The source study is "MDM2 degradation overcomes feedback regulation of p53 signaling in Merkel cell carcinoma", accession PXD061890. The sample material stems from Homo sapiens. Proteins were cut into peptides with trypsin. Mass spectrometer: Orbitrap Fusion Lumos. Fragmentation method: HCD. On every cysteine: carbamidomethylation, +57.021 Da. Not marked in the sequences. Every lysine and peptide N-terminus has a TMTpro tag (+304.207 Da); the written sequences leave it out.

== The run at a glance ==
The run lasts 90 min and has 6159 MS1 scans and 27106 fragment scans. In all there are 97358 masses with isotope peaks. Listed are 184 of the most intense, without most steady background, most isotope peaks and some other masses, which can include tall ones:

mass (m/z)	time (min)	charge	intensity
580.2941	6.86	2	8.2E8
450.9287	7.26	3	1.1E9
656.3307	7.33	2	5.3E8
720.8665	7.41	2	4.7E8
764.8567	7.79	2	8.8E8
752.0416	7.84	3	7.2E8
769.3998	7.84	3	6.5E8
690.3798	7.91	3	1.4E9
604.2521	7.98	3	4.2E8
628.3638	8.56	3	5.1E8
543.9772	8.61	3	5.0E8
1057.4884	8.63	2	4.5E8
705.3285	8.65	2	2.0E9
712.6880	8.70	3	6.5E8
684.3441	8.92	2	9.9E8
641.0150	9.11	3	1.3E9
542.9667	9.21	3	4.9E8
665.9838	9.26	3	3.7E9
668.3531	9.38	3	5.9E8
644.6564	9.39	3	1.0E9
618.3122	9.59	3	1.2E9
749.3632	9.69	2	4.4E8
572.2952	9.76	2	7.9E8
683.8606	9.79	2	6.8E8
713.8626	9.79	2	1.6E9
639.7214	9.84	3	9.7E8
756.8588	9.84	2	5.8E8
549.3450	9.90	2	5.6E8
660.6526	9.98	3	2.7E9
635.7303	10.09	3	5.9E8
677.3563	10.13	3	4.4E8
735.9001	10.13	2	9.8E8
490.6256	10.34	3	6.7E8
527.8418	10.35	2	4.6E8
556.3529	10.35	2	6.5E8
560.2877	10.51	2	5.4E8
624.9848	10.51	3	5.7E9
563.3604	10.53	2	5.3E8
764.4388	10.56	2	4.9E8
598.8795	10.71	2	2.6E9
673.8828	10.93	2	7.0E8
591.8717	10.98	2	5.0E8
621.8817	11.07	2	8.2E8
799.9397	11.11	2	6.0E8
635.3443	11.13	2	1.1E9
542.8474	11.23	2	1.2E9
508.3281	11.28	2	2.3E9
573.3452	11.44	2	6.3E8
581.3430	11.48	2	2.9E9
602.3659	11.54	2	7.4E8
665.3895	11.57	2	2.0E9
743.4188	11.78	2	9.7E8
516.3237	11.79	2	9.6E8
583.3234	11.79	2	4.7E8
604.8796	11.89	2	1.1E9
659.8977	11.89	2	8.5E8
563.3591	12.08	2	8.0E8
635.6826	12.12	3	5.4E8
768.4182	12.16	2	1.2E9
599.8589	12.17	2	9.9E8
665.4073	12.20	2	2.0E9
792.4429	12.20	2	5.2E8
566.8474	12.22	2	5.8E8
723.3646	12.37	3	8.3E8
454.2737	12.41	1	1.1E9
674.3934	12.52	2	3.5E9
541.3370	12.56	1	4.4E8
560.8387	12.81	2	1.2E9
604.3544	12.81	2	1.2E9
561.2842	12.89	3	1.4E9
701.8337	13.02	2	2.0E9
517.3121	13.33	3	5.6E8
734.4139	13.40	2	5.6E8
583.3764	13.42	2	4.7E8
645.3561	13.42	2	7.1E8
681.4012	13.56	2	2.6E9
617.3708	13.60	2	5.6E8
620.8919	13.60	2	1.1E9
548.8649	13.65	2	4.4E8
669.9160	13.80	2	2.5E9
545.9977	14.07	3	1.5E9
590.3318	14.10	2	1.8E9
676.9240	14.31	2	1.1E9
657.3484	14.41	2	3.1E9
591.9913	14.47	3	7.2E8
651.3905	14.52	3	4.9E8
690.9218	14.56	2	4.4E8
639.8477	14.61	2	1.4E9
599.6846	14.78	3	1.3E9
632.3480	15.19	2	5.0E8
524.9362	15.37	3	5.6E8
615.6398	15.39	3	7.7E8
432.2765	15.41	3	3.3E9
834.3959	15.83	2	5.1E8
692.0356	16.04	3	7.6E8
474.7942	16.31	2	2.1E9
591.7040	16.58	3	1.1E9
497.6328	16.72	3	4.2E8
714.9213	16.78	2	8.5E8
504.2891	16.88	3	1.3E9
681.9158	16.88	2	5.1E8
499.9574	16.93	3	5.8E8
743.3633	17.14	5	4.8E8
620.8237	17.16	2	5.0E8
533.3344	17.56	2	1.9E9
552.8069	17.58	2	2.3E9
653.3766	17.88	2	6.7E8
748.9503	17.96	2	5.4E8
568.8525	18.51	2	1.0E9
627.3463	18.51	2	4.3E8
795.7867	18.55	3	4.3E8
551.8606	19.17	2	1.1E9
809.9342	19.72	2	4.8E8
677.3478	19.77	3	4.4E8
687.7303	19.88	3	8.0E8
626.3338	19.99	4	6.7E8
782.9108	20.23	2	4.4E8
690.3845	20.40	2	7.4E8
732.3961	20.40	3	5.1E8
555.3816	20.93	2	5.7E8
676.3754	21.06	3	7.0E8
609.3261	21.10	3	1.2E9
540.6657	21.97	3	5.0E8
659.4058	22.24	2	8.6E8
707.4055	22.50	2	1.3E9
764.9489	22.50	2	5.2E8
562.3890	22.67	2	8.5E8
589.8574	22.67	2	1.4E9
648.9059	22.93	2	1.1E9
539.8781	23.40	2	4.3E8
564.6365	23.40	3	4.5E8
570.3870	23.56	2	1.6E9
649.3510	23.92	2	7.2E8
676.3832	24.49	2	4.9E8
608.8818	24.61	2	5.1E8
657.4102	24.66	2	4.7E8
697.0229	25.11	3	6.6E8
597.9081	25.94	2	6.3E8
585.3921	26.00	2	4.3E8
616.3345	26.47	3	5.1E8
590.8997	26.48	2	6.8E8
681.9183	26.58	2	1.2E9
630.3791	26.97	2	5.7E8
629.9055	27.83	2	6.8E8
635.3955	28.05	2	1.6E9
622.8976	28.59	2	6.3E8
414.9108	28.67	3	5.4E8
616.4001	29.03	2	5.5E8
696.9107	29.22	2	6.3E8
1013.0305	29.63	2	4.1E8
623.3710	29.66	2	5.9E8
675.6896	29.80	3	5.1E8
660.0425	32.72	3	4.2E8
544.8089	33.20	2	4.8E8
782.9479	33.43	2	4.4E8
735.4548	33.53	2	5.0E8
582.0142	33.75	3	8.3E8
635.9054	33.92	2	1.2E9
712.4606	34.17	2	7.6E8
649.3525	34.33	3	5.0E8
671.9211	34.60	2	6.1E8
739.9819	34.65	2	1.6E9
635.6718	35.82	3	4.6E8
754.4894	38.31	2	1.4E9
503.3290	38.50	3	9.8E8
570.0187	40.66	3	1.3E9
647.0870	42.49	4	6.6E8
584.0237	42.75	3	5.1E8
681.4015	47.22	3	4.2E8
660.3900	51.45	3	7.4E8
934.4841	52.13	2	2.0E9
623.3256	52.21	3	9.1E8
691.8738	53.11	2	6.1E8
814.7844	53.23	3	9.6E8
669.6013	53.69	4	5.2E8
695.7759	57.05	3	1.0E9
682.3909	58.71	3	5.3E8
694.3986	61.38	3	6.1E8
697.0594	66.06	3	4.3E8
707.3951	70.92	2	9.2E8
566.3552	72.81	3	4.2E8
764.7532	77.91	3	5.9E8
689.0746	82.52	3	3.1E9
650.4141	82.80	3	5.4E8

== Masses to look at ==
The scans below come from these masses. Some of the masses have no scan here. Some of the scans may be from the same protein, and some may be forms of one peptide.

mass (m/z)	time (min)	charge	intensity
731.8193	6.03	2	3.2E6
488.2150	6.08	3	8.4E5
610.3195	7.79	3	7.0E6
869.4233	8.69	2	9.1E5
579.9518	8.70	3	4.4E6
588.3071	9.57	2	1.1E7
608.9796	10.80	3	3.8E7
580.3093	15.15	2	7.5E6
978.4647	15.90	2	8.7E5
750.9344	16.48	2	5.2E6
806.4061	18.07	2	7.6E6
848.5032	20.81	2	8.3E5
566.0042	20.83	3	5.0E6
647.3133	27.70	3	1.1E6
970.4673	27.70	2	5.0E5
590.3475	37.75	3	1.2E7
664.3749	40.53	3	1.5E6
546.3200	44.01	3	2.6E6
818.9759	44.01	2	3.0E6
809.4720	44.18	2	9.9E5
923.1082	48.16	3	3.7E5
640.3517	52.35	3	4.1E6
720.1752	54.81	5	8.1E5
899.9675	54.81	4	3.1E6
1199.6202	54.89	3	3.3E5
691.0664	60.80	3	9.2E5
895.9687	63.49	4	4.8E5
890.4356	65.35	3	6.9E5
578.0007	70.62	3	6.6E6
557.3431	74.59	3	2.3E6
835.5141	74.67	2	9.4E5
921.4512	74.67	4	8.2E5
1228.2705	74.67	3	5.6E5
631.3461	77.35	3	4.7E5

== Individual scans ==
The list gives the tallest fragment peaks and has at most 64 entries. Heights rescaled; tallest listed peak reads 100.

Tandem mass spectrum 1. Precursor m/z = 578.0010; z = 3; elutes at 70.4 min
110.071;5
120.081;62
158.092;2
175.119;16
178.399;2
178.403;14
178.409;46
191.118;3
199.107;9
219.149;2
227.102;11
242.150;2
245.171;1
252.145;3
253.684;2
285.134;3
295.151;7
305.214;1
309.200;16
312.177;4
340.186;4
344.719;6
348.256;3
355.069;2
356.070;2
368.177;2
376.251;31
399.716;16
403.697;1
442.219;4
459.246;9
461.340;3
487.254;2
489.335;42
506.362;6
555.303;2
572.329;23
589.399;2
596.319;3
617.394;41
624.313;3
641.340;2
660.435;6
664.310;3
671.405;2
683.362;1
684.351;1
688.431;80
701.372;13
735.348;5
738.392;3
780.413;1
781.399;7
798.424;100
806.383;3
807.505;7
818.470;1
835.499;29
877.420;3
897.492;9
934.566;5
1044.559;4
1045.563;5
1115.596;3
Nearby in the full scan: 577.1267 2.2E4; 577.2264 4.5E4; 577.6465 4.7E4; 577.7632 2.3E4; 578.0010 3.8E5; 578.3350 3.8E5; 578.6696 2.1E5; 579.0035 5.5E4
Annotation: y1 (175.119), y2 (312.177), y3 (459.246), y4 (572.329), y5 (701.372), y6 (798.424), y6++ (399.716), y7 (897.492), y8 (1044.559), y9 (1115.596), b1 (376.251), b2 (489.335), b3 (617.394), b4 (688.431), b5 (835.499), b6 (934.566), y1-NH3 (158.092), y2-NH3 (295.151), y3-NH3 (442.219), y4-NH3 (555.303), y5-H2O (683.362), y5-NH3 (684.351), y6-H2O (780.413), y6-NH3 (781.399), b4-NH3 (671.405), b5-NH3 (818.470), a1 (348.256), a2 (461.340), a3 (589.399), a4 (660.435), a5 (807.505), internal PE-CO (199.107), internal PE (227.102), internal IQ (242.150), internal FH (285.134), internal PEI (340.186), internal PEIF (487.254), internal PEIFH (624.313), immonium H (110.071), immonium F (120.081), tag ion (305.214), y8 iso1 (1045.563)
Call: AIQAFVPEIFHR (0.99)

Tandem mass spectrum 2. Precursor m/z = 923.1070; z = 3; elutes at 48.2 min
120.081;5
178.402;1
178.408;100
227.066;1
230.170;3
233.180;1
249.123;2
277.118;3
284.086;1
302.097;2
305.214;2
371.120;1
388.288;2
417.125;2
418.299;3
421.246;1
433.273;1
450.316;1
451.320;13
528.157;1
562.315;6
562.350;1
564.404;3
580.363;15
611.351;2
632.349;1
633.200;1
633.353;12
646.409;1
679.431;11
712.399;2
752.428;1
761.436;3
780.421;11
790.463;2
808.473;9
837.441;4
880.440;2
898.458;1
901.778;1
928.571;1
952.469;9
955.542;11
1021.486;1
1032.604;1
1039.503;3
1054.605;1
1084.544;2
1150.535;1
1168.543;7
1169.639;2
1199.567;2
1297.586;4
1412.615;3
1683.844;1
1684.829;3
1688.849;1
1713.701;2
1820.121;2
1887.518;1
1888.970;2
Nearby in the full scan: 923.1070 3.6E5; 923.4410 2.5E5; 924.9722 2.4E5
Annotation: y1 (451.320), y2 (580.363), y3 (679.431), y4 (808.473), y5 (955.542), y6 (1054.605), y7 (1169.639), b2 (433.273), b3 (562.315), b4 (633.353), b5 (780.421), b6 (837.441), b7 (952.469), b8 (1039.503), b9 (1168.543), b10 (1297.586), b11 (1412.615), b14 (1713.701), y2-H2O (562.350), y4-H2O (790.463), b8-H2O (1021.486), b9-H2O (1150.535), a5 (752.428), internal FE-CO (249.123), internal FE (277.118), internal EDG-H2O (284.086), internal EDG (302.097), internal DGED (417.125), immonium F (120.081), tag ion (305.214)
Call: GAEAFGDSEEDGEDVFEVEK (0.99)

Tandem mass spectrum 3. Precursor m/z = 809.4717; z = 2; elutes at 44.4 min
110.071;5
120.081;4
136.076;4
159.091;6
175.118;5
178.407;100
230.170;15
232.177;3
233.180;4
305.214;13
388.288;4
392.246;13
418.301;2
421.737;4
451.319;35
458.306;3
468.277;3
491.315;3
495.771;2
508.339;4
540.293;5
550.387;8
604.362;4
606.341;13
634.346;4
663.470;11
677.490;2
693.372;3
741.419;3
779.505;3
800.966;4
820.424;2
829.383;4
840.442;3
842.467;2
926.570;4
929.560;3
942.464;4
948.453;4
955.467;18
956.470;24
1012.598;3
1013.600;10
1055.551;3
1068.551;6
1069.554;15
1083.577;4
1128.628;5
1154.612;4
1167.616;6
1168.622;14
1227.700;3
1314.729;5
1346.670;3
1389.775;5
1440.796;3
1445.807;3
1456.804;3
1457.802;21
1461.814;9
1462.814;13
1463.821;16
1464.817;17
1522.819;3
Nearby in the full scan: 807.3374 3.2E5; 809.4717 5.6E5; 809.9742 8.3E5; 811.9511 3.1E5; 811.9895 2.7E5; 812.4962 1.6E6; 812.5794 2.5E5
Annotation: y1 (451.319), y2 (550.387), y3 (663.470), y6 (1012.598), b1 (392.246), b2 (491.315), b3 (606.341), b4 (693.372), b5 (840.442), b6 (955.467), b7 (1068.551), b8 (1167.616), immonium F (120.081), tag ion (305.214)
Call: SVDSFDIVK (0.99)

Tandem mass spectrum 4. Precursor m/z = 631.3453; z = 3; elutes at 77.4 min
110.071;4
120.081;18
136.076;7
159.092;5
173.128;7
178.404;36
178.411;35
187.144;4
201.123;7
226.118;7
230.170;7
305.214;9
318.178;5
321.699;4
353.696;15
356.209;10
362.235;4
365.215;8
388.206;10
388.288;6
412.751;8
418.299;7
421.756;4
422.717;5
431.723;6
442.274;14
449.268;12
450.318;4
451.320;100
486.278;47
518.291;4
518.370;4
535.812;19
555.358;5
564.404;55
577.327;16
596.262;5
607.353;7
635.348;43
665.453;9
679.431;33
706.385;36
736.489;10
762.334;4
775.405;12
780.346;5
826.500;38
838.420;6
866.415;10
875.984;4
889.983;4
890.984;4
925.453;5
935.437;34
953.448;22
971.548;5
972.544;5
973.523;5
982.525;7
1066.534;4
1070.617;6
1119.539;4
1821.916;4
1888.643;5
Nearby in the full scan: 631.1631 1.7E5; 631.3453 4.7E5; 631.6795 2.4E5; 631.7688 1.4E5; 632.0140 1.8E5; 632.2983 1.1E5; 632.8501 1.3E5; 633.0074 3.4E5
Annotation: y1 (451.320), y2 (564.404), y3 (679.431), y4 (826.500), b1 (362.235), b2 (449.268), b3 (635.348), b4 (706.385), b5 (866.415), b6 (953.448), b7 (1066.534), b6-H2O (935.437), a3 (607.353), a5 (838.420), a6 (925.453), internal SI-CO (173.128), internal SI (201.123), immonium F (120.081), immonium W (159.092), tag ion (305.214)
Call: GSWACSIFDLK (0.99)

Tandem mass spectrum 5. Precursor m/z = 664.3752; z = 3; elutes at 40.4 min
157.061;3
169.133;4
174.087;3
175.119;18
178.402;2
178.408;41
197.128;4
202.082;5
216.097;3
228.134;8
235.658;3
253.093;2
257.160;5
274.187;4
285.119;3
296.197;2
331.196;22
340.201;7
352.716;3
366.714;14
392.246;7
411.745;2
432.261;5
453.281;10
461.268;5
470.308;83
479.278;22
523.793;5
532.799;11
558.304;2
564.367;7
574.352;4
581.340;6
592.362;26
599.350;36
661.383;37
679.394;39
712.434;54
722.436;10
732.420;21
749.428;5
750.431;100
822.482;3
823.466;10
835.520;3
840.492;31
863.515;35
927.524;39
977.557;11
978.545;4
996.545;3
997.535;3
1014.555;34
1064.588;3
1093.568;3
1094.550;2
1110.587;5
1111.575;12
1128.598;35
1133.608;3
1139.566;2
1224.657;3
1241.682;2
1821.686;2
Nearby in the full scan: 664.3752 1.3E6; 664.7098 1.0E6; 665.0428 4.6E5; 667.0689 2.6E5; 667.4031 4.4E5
Annotation: y1 (175.119), y2 (274.187), y4 (470.308), y4++ (235.658), y5 (599.350), y6 (712.434), y7 (840.492), y8 (927.524), y9 (1014.555), y10 (1128.598), y11 (1241.682), b1 (392.246), b2 (479.278), b3 (592.362), b4 (679.394), b5 (750.431), b6 (863.515), b7 (977.557), b8 (1064.588), y2-NH3 (257.160), y4-NH3 (453.281), y5-H2O (581.340), y7-H2O (822.482), y7-NH3 (823.466), y7-H2O++ (411.745), y9-H2O (996.545), y9-NH3 (997.535), y10-H2O (1110.587), y10-NH3 (1111.575), y11-NH3 (1224.657), b2-H2O (461.268), b3-H2O (574.352), b4-H2O (661.383), b5-H2O (732.420), b9-H2O (1133.608), a3 (564.367), a5 (722.436), a6 (835.520), internal PV-CO (169.133), internal NS-CO (174.087), internal PV (197.128), internal NS (202.082), internal SQ (216.097), internal LN (228.134), internal PVV (296.197)
Call: SSISALNSSQLEPVVR (0.99)

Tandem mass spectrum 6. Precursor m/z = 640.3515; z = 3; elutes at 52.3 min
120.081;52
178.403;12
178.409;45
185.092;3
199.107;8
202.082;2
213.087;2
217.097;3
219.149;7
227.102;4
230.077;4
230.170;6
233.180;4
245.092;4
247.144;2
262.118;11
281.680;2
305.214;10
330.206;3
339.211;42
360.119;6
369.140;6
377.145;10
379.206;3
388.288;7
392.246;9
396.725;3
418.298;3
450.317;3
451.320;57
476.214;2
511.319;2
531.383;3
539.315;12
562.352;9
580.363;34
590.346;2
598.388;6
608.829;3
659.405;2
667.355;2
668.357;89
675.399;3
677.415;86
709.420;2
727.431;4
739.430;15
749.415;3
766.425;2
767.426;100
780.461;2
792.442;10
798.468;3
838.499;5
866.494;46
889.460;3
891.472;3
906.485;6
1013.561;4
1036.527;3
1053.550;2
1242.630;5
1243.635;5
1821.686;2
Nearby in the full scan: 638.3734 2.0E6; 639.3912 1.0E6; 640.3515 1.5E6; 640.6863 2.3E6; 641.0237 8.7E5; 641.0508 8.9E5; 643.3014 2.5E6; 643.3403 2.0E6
Annotation: y1 (451.320), y2 (580.363), y3 (677.415), y3++ (339.211), y4 (792.442), y4++ (396.725), y5 (906.485), y6 (1053.550), b1 (392.246), b2 (539.315), b3 (668.357), b4 (767.426), b5 (866.494), b6 (1013.561), b8 (1242.630), y2-H2O (562.352), y2-H2O++ (281.680), y3-H2O (659.405), y3-H2O++ (330.206), y5-NH3 (889.460), y6-NH3 (1036.527), b4-H2O (749.415), a2 (511.319), a4 (739.430), a5 (838.499), internal DP-CO (185.092), internal PE-CO (199.107), internal ND-CO (202.082), internal DP (213.087), internal VF-CO (219.149), internal PE (227.102), internal ND (230.077), internal VF (247.144), internal FN (262.118), internal FND (377.145), internal VFND (476.214), immonium F (120.081), tag ion (305.214), b8 iso1 (1243.635)
Call: SFEVVFNDPEK (0.99)

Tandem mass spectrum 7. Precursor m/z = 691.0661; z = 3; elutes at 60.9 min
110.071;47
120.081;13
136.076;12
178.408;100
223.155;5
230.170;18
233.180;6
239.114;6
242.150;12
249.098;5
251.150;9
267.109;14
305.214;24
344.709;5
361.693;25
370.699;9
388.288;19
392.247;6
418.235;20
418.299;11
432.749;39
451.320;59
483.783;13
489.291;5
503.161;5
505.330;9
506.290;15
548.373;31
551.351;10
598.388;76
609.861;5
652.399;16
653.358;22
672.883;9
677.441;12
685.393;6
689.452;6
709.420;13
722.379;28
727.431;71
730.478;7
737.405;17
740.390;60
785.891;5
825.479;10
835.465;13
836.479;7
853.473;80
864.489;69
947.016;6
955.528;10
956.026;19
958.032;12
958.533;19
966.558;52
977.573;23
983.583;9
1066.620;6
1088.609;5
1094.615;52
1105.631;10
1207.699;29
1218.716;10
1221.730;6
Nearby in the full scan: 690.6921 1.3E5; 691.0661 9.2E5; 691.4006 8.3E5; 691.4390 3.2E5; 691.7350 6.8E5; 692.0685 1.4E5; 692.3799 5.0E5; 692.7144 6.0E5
Annotation: y1 (451.320), y2 (598.388), y3 (727.431), y4 (864.489), y4++ (432.749), y5 (977.573), y5++ (489.291), y6 (1105.631), y7 (1218.716), y7++ (609.861), b1 (392.247), b2 (506.290), b3 (653.358), b4 (740.390), b5 (853.473), b6 (966.558), b7 (1094.615), b8 (1207.699), b9++ (672.883), b10++ (737.405), y3-H2O (709.420), y6-NH3 (1088.609), b4-H2O (722.379), b5-H2O (835.465), a5 (825.479), a7 (1066.620), precursor-NH3+++ (685.393), internal LH-CO (223.155), internal HE-CO (239.114), internal LQ (242.150), internal HE-H2O (249.098), internal LH (251.150), internal HE (267.109), immonium H (110.071), immonium F (120.081), tag ion (305.214)
Call: SNFSILQLHEFK (0.99)

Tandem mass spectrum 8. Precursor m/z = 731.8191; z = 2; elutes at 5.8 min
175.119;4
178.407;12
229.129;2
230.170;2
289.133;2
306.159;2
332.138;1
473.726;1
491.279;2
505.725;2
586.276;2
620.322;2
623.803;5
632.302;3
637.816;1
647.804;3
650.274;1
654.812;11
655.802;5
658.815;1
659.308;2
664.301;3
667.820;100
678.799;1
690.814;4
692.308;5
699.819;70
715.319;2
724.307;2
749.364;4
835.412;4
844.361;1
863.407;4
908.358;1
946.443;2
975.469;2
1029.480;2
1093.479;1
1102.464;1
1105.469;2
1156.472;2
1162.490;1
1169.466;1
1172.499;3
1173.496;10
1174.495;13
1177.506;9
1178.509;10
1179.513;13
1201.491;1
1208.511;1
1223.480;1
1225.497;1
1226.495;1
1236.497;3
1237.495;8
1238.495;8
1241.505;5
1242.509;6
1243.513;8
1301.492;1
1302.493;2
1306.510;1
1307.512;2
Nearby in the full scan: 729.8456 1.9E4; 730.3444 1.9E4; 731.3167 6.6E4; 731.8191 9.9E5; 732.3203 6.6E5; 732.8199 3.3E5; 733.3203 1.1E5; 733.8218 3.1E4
Annotation: y1 (175.119), y2 (306.159), b2 (491.279), b3 (620.322), b4 (749.364), b5 (863.407), y2-NH3 (289.133), y5-CH4SO (650.274), y7-CH4SO (908.358), b6-CH4SO (946.443), b7-CH4SO (1093.479), a5 (835.412), precursor-CH4SO++ (699.819)
Call: GEEENM(ox)M(ox)MR (0.90)

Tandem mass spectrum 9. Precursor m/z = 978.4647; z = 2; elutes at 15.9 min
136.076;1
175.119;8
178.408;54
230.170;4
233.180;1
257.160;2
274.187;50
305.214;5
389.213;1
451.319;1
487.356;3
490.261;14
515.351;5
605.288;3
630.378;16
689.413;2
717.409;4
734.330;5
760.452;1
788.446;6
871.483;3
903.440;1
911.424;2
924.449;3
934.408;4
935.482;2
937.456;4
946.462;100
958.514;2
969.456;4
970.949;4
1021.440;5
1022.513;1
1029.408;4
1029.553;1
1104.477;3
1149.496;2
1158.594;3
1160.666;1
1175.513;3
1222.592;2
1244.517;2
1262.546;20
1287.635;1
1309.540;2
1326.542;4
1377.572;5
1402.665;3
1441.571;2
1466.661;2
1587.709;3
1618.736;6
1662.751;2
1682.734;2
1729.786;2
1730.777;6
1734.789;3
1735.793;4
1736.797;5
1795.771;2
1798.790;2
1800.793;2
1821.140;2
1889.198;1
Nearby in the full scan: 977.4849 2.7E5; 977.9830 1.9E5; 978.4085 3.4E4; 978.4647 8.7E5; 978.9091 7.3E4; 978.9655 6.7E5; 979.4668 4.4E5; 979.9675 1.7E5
Annotation: y1 (175.119), y2 (274.187), y3 (389.213), y4 (490.261), y5 (605.288), y6 (734.330), y8 (934.408), y9 (1021.440), y12 (1326.542), y13 (1441.571), b2 (515.351), b3 (630.378), b4 (717.409), b5 (788.446), b6 (935.482), b7 (1022.513), b9 (1222.592), b11 (1466.661), b13 (1682.734), y2-NH3 (257.160), y10-CH4SO (1104.477), y11-CH4SO (1175.513), y12-CH4SO (1262.546), y13-CH4SO (1377.572), b6-CH4SO (871.483), b7-CH4SO (958.514), b8-CH4SO (1029.553), b9-CH4SO (1158.594), b10-CH4SO (1287.635), b11-CH4SO (1402.665), b13-CH4SO (1618.736), a2 (487.356), a4 (689.413), a5 (760.452), precursor-CH4SO++ (946.462), precursor-H2O++ (969.456), tag ion (305.214)
Call: PLDSAM(ox)SAEEDTDVR (0.99)

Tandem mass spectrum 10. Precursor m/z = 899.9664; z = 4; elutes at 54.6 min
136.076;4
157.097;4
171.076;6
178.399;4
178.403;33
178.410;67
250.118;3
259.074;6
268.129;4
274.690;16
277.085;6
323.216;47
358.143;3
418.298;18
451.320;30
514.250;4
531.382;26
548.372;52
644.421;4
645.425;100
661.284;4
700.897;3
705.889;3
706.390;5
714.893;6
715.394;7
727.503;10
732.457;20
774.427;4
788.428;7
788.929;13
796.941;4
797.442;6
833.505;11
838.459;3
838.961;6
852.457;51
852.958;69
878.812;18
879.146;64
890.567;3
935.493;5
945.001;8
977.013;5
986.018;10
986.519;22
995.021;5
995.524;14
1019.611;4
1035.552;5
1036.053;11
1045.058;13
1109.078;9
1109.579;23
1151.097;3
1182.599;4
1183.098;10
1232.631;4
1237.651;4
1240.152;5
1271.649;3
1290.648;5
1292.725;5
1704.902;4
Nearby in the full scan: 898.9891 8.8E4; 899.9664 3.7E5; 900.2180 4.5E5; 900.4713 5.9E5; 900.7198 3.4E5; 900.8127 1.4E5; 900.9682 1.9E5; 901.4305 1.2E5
Annotation: y1 (451.320), y2 (548.372), y2++ (274.690), y3 (645.425), y3++ (323.216), y4 (732.457), y5 (833.505), b1 (418.298), b2 (531.382), b4 (727.503), b5 (890.567), b6 (1019.611), b10++ (714.893), b11++ (788.428), b12++ (852.457), b15++ (995.021), b17++ (1109.078), b18++ (1182.599), b10-H2O++ (705.889), b14-H2O++ (935.493), b15-H2O++ (986.018), b15-NH3++ (986.519), b16-H2O++ (1035.552), b16-NH3++ (1036.053), internal EM(ox)-H2O (259.074), internal EM(ox) (277.085), internal PSTVE (514.250), internal PSTVEM(ox) (661.284), immonium Y (136.076), b10-H2O++ iso1 (706.390), b10++ iso1 (715.394), b11++ iso1 (788.929), b12++ iso1 (852.958), b17++ iso1 (1109.579), b18++ iso1 (1183.098)
Call: ILPVYEQGSHFQPSTVEM(ox)VDGETSPPK (0.99)

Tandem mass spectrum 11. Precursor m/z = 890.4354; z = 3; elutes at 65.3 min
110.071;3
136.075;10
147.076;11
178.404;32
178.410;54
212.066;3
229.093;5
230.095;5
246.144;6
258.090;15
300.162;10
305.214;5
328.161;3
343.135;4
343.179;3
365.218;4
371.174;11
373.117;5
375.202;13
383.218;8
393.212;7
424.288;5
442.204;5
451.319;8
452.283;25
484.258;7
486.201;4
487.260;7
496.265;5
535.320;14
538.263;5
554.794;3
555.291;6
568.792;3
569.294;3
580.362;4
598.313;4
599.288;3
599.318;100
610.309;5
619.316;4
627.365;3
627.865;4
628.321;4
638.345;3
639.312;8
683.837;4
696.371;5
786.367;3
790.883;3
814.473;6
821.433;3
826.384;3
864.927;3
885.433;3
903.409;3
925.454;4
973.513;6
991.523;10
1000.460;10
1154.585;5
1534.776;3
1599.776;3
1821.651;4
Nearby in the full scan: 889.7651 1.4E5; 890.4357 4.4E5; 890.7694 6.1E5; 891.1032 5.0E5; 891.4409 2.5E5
Annotation: y1 (147.076), y2 (246.144), b1 (452.283), b2 (599.318), b3 (696.371), b6 (991.523), b7 (1154.585), b2-CH4SO (535.320), b6-H2O (973.513), b11-CH4SO (1534.776), a1 (424.288), internal NNV (328.161), internal NNN (343.135), internal PCI (371.174), internal DPC (373.117), internal PPPT (393.212), internal NNNV (442.204), internal PCIL (484.258), internal DPCI (486.201), immonium Y (136.075), tag ion (305.214)
Call: FM(ox)PPPTYTEVDPCILNNNVQ (0.90)

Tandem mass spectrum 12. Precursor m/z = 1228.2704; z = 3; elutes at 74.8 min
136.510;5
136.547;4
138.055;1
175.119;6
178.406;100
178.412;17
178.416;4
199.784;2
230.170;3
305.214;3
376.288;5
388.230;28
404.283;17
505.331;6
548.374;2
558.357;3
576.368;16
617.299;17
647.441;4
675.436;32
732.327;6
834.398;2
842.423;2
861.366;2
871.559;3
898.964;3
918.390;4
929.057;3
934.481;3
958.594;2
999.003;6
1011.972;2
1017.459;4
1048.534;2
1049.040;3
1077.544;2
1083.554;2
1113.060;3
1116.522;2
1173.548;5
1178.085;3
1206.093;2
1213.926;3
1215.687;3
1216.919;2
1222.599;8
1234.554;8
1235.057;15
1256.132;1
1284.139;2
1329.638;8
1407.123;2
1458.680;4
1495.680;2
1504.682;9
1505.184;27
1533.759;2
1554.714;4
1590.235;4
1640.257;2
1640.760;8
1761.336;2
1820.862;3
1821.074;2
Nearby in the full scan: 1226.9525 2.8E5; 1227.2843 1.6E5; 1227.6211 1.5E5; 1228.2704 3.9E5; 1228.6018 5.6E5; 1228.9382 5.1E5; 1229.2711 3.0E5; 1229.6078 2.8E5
Annotation: y1 (175.119), y4 (388.230), y6 (617.299), y7 (732.327), y8 (861.366), y9 (918.390), y10 (1017.459), y11 (1116.522), y12 (1173.548), y14 (1329.638), y15 (1458.680), y24++ (1234.554), y30++ (1504.682), y33++ (1640.257), b1 (404.283), b2 (505.331), b3 (576.368), b4 (675.436), b6 (871.559), b7 (958.594), b10 (1215.687), y30-H2O++ (1495.680), b3-H2O (558.357), a1 (376.288), a3 (548.374), a4 (647.441), precursor-NH3+++ (1222.599), tag ion (305.214), y24++ iso1 (1235.057), y30++ iso1 (1505.184), y33++ iso1 (1640.760)
Call: VTAVPVSAADSTEELAEVEEGVGVVGEDNDAAAR plus a sodium ion in place of a proton (+21.982 Da), site not determined (0.90)

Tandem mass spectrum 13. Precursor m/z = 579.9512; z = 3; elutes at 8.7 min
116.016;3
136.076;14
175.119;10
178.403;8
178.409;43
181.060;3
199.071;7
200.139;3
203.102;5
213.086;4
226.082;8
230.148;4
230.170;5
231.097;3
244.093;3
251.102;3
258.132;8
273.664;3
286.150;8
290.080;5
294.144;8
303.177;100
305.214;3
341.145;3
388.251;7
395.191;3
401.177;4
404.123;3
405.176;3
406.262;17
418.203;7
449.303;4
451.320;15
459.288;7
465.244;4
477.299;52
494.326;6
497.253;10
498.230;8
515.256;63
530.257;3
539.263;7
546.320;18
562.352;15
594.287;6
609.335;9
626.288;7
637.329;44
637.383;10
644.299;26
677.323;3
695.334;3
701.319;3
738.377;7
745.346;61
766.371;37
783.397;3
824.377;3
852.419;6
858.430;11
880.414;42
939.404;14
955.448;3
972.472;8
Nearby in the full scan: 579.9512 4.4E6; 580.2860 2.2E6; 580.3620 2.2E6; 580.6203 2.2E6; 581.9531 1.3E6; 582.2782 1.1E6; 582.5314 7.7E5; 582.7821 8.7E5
Annotation: y1 (175.119), y2 (303.177), y3 (418.203), y4 (515.256), y4++ (258.132), y5 (644.299), y6 (745.346), y7 (858.430), y8 (972.472), b1 (406.262), b2 (477.299), b3 (637.329), b4 (766.371), b5 (880.414), y2-NH3 (286.150), y3-NH3 (401.177), y4-NH3 (498.230), y5-H2O (626.288), y8-NH3 (955.448), b2-H2O (459.288), a2 (449.303), a3 (609.335), a4 (738.377), a5 (852.419), internal TE-CO (203.102), internal PD (213.086), internal EN-H2O (226.082), internal TE (231.097), internal EN (244.093), internal CE (290.080), internal PDQ (341.145), internal CEN (404.123), tag ion (305.214)
Call: TACENLTEPDQR (0.99)

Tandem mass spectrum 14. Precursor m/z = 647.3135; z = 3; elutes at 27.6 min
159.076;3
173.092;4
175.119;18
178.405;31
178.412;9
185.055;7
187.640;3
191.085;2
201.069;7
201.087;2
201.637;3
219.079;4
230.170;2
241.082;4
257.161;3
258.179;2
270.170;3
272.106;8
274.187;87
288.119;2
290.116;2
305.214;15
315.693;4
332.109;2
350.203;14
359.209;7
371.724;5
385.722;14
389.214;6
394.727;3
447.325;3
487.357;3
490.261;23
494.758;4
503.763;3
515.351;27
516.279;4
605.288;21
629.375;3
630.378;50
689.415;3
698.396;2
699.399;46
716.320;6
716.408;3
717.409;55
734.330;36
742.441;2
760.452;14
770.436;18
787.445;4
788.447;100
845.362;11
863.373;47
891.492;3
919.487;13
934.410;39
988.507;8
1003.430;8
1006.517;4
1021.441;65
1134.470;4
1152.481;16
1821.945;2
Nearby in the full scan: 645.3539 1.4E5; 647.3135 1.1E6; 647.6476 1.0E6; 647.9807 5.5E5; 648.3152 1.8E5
Against scan 9, the neutral mass is about 16.00 Da lighter. The peaks in common include that scan's y1, y2, y3, y4, y5, y6, y8 and y9. Moved by the same mass: scan 9's b6 to 919.487, b7 to 1006.517.
Annotation: y1 (175.119), y2 (274.187), y3 (389.214), y4 (490.261), y5 (605.288), y6 (734.330), y7 (863.373), y8 (934.410), y9 (1021.441), y10 (1152.481), b2 (515.351), b3 (630.378), b4 (717.409), b5 (788.447), b6 (919.487), b7 (1006.517), y2-NH3 (257.161), y6-H2O (716.320), y7-H2O (845.362), y9-H2O (1003.430), y10-H2O (1134.470), b4-H2O (699.399), b5-H2O (770.436), b7-H2O (988.507), a2 (487.357), a4 (689.415), a5 (760.452), a6 (891.492), internal SA (159.076), internal AE-CO (173.092), internal MS-CO (191.085), internal MS-H2O (201.069), internal AE (201.087), internal MS (219.079), internal SAM-H2O (272.106), internal SAE (288.119), internal SAM (290.116), internal DTD (332.109), tag ion (305.214)
Call: PLDSAMSAEEDTDVR (0.99)

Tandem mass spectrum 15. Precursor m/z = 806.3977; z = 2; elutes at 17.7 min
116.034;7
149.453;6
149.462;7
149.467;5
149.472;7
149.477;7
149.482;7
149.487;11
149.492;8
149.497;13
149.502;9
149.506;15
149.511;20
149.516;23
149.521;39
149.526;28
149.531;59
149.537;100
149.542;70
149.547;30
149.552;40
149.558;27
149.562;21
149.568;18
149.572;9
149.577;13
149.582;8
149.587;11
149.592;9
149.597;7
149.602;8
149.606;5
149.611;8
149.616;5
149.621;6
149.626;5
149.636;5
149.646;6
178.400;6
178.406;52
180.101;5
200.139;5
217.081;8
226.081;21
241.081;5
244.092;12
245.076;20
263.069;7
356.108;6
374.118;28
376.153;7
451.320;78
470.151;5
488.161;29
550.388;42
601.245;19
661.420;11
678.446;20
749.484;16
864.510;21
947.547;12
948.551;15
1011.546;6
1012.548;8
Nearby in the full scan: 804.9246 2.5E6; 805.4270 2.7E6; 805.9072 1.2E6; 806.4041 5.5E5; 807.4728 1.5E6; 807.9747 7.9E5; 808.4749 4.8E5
Annotation: nothing assigned
Call: unassigned

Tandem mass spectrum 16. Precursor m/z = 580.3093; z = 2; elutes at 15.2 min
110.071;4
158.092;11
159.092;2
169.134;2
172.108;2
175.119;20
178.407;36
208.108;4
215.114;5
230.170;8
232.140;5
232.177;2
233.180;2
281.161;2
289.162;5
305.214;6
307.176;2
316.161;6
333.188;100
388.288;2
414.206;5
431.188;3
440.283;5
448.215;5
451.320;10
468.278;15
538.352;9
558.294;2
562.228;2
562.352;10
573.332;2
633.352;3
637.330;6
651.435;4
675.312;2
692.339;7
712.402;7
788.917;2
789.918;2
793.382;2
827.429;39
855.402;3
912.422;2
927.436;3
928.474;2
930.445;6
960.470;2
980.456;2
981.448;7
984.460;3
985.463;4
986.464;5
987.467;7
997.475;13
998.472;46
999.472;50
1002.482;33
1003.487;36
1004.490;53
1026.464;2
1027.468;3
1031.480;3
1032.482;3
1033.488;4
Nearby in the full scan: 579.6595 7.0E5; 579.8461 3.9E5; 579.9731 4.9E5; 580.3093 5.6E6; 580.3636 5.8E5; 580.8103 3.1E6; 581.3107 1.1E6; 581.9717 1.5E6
Annotation: y1 (175.119), y2 (232.140), y3 (333.188), y4 (448.215), y6 (692.339), b1 (468.278), b3 (712.402), b4 (827.429), b5 (928.474), y1-NH3 (158.092), y2-NH3 (215.114), y3-NH3 (316.161), y4-NH3 (431.188), y5-NH3 (562.228), y6-NH3 (675.312), a1 (440.283), tag ion (305.214)
Call: YLMDTGR (0.99)

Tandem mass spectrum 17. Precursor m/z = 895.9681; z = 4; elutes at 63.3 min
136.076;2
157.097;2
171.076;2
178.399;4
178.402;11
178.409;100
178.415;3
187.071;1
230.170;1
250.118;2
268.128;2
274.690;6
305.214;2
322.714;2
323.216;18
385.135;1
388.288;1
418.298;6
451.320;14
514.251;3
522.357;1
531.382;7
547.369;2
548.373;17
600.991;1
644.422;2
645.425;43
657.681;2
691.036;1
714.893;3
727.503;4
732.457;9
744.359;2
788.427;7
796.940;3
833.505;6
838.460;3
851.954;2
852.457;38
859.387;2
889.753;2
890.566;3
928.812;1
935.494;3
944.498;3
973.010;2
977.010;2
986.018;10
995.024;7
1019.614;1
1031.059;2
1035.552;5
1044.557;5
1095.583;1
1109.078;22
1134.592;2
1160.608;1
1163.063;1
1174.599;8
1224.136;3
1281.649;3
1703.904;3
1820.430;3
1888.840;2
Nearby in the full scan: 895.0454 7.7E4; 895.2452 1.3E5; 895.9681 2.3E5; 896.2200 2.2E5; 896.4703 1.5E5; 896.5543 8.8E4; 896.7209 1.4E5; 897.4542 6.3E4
Against scan 10, this peptide measures about 15.99 Da lighter. Shared peaks include that scan's b17++, y1, y2, y2++, y3, y3++, y4 and y5. Shifted by that mass, divided by the ion's charge: that scan's b18++ to 1174.599.
Annotation: y1 (451.320), y2 (548.373), y2++ (274.690), y3 (645.425), y3++ (323.216), y4 (732.457), y5 (833.505), y8 (1134.592), b1 (418.298), b2 (531.382), b4 (727.503), b5 (890.566), b6 (1019.614), b10++ (714.893), b11++ (788.427), b12 (1703.904), b12++ (852.457), b14++ (944.498), b15++ (995.024), b16++ (1044.557), b17++ (1109.078), b18++ (1174.599), b19++ (1224.136), b20++ (1281.649), b14-H2O++ (935.494), b15-H2O++ (986.018), b16-H2O++ (1035.552), internal GE (187.071), internal PSTVE (514.251), immonium Y (136.076), tag ion (305.214)
Call: ILPVYEQGSHFQPSTVEMVDGETSPPK (0.99)

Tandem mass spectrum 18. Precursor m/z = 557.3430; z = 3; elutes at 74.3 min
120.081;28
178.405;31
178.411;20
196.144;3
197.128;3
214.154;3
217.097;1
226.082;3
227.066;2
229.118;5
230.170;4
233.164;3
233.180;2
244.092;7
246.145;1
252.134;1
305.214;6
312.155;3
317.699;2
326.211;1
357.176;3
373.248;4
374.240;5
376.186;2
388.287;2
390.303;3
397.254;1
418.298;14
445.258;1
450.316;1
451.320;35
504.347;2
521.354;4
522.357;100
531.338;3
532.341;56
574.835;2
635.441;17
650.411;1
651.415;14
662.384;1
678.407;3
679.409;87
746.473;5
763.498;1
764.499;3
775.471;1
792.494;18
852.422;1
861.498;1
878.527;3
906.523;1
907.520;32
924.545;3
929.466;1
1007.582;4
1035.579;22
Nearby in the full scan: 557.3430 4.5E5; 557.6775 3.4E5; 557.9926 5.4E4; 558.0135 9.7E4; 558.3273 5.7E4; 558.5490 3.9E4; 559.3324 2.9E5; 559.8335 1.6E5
Annotation: y1 (451.320), y2 (522.357), y3 (635.441), y4 (763.498), y5 (878.527), b1 (418.298), b2 (532.341), b3 (679.409), b4 (792.494), b5 (907.520), b6 (1035.579), y4-NH3 (746.473), y5-NH3 (861.498), b3-NH3 (662.384), b4-NH3 (775.471), a1 (390.303), a2 (504.347), a3 (651.415), a4 (764.499), a6 (1007.582), internal LD (229.118), internal DQ (244.092), internal LDQ (357.176), internal FLD (376.186), immonium F (120.081), tag ion (305.214)
Call: LNFLDQIAK (0.99)

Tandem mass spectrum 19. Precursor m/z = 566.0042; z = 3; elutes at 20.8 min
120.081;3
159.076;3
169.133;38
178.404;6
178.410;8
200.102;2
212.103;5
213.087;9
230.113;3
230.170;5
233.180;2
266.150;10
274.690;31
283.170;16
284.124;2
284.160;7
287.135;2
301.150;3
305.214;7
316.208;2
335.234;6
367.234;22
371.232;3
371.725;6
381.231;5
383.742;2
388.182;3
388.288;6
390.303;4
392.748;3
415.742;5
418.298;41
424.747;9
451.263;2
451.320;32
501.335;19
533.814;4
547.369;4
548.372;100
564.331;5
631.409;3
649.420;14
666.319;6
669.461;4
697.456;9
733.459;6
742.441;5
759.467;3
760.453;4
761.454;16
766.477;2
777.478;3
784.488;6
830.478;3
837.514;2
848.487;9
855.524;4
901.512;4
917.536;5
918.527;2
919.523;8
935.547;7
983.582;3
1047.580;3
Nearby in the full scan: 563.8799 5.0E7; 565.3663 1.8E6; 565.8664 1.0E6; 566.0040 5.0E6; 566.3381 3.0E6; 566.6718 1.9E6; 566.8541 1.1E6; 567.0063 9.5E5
Annotation: y1 (451.320), y2 (548.372), y2++ (274.690), y3 (649.420), y4 (777.478), y6 (935.547), b1 (418.298), b4 (761.454), b5 (848.487), b6 (919.523), b7 (1047.580), y3-H2O (631.409), y3-H2O++ (316.208), y4-H2O (759.467), y4-NH3 (760.453), y6-H2O (917.536), y6-NH3 (918.527), b2-CH4SO (501.335), b4-CH4SO (697.456), b5-CH4SO (784.488), b5-H2O (830.478), b6-CH4SO (855.524), b6-H2O (901.512), b7-CH4SO (983.582), a1 (390.303), a4 (733.459), internal SA (159.076), internal AQ (200.102), internal QT-H2O (212.103), internal QT (230.113), internal PVS-H2O (266.150), internal PVS (284.160), internal SAQ (287.135), internal AQT (301.150), internal SAQT (388.182), tag ion (305.214)
Call: LM(ox)PVSAQTPK (0.99)

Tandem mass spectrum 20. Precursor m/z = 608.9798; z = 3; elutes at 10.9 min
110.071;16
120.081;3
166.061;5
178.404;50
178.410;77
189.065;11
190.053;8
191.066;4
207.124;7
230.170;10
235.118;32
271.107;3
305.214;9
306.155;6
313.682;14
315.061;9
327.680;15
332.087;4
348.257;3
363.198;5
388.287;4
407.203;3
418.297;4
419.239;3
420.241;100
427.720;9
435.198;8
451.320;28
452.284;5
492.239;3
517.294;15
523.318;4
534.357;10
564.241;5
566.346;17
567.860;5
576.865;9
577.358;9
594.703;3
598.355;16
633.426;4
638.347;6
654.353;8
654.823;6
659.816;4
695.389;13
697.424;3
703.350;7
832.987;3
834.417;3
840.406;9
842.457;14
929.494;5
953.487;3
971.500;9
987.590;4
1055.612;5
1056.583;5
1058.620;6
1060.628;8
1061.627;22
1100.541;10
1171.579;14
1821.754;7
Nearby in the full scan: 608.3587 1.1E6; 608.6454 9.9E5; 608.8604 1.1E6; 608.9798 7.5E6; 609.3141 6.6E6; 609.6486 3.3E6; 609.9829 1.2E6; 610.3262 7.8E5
Annotation: y1 (451.320), y2 (566.346), y3 (695.389), y4 (842.457), y5 (971.500), y6 (1100.541), y7 (1171.579), y8++ (654.823), y9++ (703.350), b1 (420.241), b2 (517.294), b3 (654.353), b3++ (327.680), b4++ (363.198), b5++ (427.720), b6++ (492.239), y5-H2O (953.487), internal PH-CO (207.124), internal PH (235.118), internal PHA (306.155), internal PHAE (435.198), internal PHAEE (564.241), immonium H (110.071), immonium F (120.081), tag ion (305.214)
Call: DPHAEEFEDK (0.99)

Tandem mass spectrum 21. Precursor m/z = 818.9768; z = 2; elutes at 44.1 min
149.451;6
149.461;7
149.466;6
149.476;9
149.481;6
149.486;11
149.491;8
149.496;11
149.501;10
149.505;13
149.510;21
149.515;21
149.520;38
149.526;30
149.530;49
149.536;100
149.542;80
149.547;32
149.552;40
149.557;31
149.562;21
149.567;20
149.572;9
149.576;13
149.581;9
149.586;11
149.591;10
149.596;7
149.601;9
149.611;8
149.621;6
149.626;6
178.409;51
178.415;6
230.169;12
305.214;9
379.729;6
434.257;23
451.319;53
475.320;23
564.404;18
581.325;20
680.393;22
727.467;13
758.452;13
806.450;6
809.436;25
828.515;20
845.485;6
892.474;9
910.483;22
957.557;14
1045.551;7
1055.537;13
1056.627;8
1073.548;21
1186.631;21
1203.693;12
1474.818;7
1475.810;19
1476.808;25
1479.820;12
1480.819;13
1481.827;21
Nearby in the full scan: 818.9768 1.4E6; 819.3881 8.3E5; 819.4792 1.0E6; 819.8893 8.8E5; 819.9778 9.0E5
Annotation: y1 (451.319), y2 (564.404), y3 (727.467), y4 (828.515), y5 (957.557), y6 (1056.627), y7 (1203.693), b1 (434.257), b2 (581.325), b3 (680.393), b4 (809.436), b5 (910.483), b6 (1073.548), b7 (1186.631), b5-H2O (892.474), b6-H2O (1055.537), a6 (1045.551), tag ion (305.214)
Call: EFVETYIK (0.99)

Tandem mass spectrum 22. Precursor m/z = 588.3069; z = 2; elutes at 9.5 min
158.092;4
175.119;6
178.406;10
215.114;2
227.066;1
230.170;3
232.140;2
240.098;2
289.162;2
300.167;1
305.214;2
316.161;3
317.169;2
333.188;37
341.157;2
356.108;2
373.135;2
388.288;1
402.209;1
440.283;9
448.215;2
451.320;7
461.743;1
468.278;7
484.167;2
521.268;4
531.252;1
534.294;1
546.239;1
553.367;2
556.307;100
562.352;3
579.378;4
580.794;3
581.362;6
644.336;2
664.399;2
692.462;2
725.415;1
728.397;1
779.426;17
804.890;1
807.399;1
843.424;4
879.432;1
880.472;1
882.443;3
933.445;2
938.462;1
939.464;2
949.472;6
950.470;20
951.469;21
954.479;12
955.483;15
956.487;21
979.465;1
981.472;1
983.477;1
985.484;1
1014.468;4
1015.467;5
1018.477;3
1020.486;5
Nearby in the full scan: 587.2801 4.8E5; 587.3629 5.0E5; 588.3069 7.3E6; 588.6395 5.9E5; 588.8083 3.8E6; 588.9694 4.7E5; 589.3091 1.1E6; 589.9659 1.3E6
Compared with scan 16, the neutral mass is about 16.00 Da heavier. Shared peaks include that scan's b1, y1, y2, y3 and y4. Moved by the same mass: scan 16's b3 to 728.397, b4 to 843.424.
Annotation: y1 (175.119), y2 (232.140), y3 (333.188), y4 (448.215), b1 (468.278), b2 (581.362), b3 (728.397), b4 (843.424), y1-NH3 (158.092), y2-NH3 (215.114), y3-NH3 (316.161), y5-CH4SO (531.252), y6-CH4SO (644.336), b3-CH4SO (664.399), b4-CH4SO (779.426), b5-CH4SO (880.472), b6-H2O (983.477), a1 (440.283), a2 (553.367), precursor-CH4SO++ (556.307), tag ion (305.214)
Call: YLM(ox)DTGR (0.99)

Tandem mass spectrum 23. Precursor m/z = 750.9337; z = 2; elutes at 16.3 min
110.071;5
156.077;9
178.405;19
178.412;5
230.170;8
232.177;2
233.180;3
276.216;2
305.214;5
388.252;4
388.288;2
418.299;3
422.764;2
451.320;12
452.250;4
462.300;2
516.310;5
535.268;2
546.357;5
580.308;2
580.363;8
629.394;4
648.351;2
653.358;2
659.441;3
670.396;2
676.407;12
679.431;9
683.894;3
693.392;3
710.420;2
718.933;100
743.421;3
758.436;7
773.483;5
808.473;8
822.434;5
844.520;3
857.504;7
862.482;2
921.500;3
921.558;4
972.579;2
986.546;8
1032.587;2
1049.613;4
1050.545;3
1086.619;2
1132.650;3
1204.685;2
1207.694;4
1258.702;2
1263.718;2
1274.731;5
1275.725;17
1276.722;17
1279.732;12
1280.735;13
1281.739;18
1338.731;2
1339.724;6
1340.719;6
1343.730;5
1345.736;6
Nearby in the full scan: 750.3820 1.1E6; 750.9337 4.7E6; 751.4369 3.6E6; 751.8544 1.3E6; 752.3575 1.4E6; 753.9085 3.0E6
Annotation: y1 (451.320), y2 (580.363), y3 (679.431), y4 (808.473), y5 (921.558), y6 (1049.613), b1 (452.250), b2 (580.308), b3 (693.392), b4 (822.434), b5 (921.500), b6 (1050.545), y6-NH3 (1032.587), y6-H2O++ (516.310), b3-CH4SO (629.394), b4-CH4SO (758.436), b5-CH4SO (857.504), b6-CH4SO (986.546), precursor-CH4SO++ (718.933), tag ion (305.214)
Call: M(ox)QLEVEK (0.99)

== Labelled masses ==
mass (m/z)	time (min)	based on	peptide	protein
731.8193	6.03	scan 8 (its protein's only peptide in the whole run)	GEEENM(ox)M(ox)MR	DDX20 (rests on one peptide)
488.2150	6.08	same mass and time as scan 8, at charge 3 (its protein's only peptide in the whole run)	GEEENM(ox)M(ox)MR	DDX20 (rests on one peptide)
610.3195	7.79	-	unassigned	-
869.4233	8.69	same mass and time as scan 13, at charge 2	TACENLTEPDQR	TOP3A
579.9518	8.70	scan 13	TACENLTEPDQR	TOP3A
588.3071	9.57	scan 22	YLM(ox)DTGR	EHBP1
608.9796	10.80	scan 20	DPHAEEFEDK	EHBP1
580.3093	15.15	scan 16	YLMDTGR	EHBP1
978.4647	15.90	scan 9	PLDSAM(ox)SAEEDTDVR	MPHOSPH8
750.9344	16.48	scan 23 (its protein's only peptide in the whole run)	M(ox)QLEVEK	MRTFB (rests on one peptide)
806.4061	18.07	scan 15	unassigned	-
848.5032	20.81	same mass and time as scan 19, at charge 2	LM(ox)PVSAQTPK	MPHOSPH8
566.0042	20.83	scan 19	LM(ox)PVSAQTPK	MPHOSPH8
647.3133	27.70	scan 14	PLDSAMSAEEDTDVR	MPHOSPH8
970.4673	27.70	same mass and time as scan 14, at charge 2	PLDSAMSAEEDTDVR	MPHOSPH8
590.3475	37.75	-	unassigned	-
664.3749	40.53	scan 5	SSISALNSSQLEPVVR	DOCK7
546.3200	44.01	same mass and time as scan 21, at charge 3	EFVETYIK	VPS50
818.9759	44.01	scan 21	EFVETYIK	VPS50
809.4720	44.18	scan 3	SVDSFDIVK	VPS50
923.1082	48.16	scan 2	GAEAFGDSEEDGEDVFEVEK	MPHOSPH8
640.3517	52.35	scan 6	SFEVVFNDPEK	TXNIP
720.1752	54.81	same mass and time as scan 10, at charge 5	ILPVYEQGSHFQPSTVEM(ox)VDGETSPPK	TOP3A
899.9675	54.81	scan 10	ILPVYEQGSHFQPSTVEM(ox)VDGETSPPK	TOP3A
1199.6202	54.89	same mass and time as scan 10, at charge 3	ILPVYEQGSHFQPSTVEM(ox)VDGETSPPK	TOP3A
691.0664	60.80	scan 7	SNFSILQLHEFK	VPS50
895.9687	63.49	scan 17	ILPVYEQGSHFQPSTVEMVDGETSPPK	TOP3A
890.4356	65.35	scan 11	FM(ox)PPPTYTEVDPCILNNNVQ	TXNIP
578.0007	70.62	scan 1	AIQAFVPEIFHR	TOP3A
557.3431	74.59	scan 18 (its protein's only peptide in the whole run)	LNFLDQIAK	KDM5B (rests on one peptide)
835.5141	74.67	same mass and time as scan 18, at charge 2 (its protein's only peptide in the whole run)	LNFLDQIAK	KDM5B (rests on one peptide)
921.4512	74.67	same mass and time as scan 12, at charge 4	VTAVPVSAADSTEELAEVEEGVGVVGEDNDAAAR plus a sodium ion in place of a proton (+21.982 Da), site not determined	MPHOSPH8
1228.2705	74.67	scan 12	VTAVPVSAADSTEELAEVEEGVGVVGEDNDAAAR with a sodium ion in place of a proton (+21.982 Da); the site is not settled	MPHOSPH8
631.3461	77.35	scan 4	GSWACSIFDLK	DOCK7

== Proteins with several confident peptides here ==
- Scans 1, 10, 13 and 17: 3 peptides of DNA topoisomerase 3-alpha (TOP3A, Q13472). These scans cover residues 188-199, 258-269 and 490-516 of its 1001 residues.
- Scans 2, 9, 12, 14 and 19: 4 peptides of M-phase phosphoprotein 8 (MPHOSPH8, Q99549). These scans cover residues 10-63, 313-327 and 378-387 of its 860 residues.
- Scans 3, 7 and 21: 3 peptides of Syndetin (VPS50, Q96JG6). These scans cover residues 63-71, 476-487 and 901-908 of its 964 residues.
- Scans 4 and 5: 2 peptides of Dedicator of cytokinesis protein 7 (DOCK7, Q96N67). These scans cover residues 189-199 and 772-787 of its 2140 residues.
- Scans 6 and 11: 2 peptides of Thioredoxin-interacting protein (TXNIP, Q9H3M7). These scans cover residues 9-19 and 372-391 of its 391 residues.
- Scans 16, 20 and 22: 2 peptides of EH domain-binding protein 1 (EHBP1, Q8NDI1). These scans cover residues 87-96 and 1101-1107 of its 1231 residues.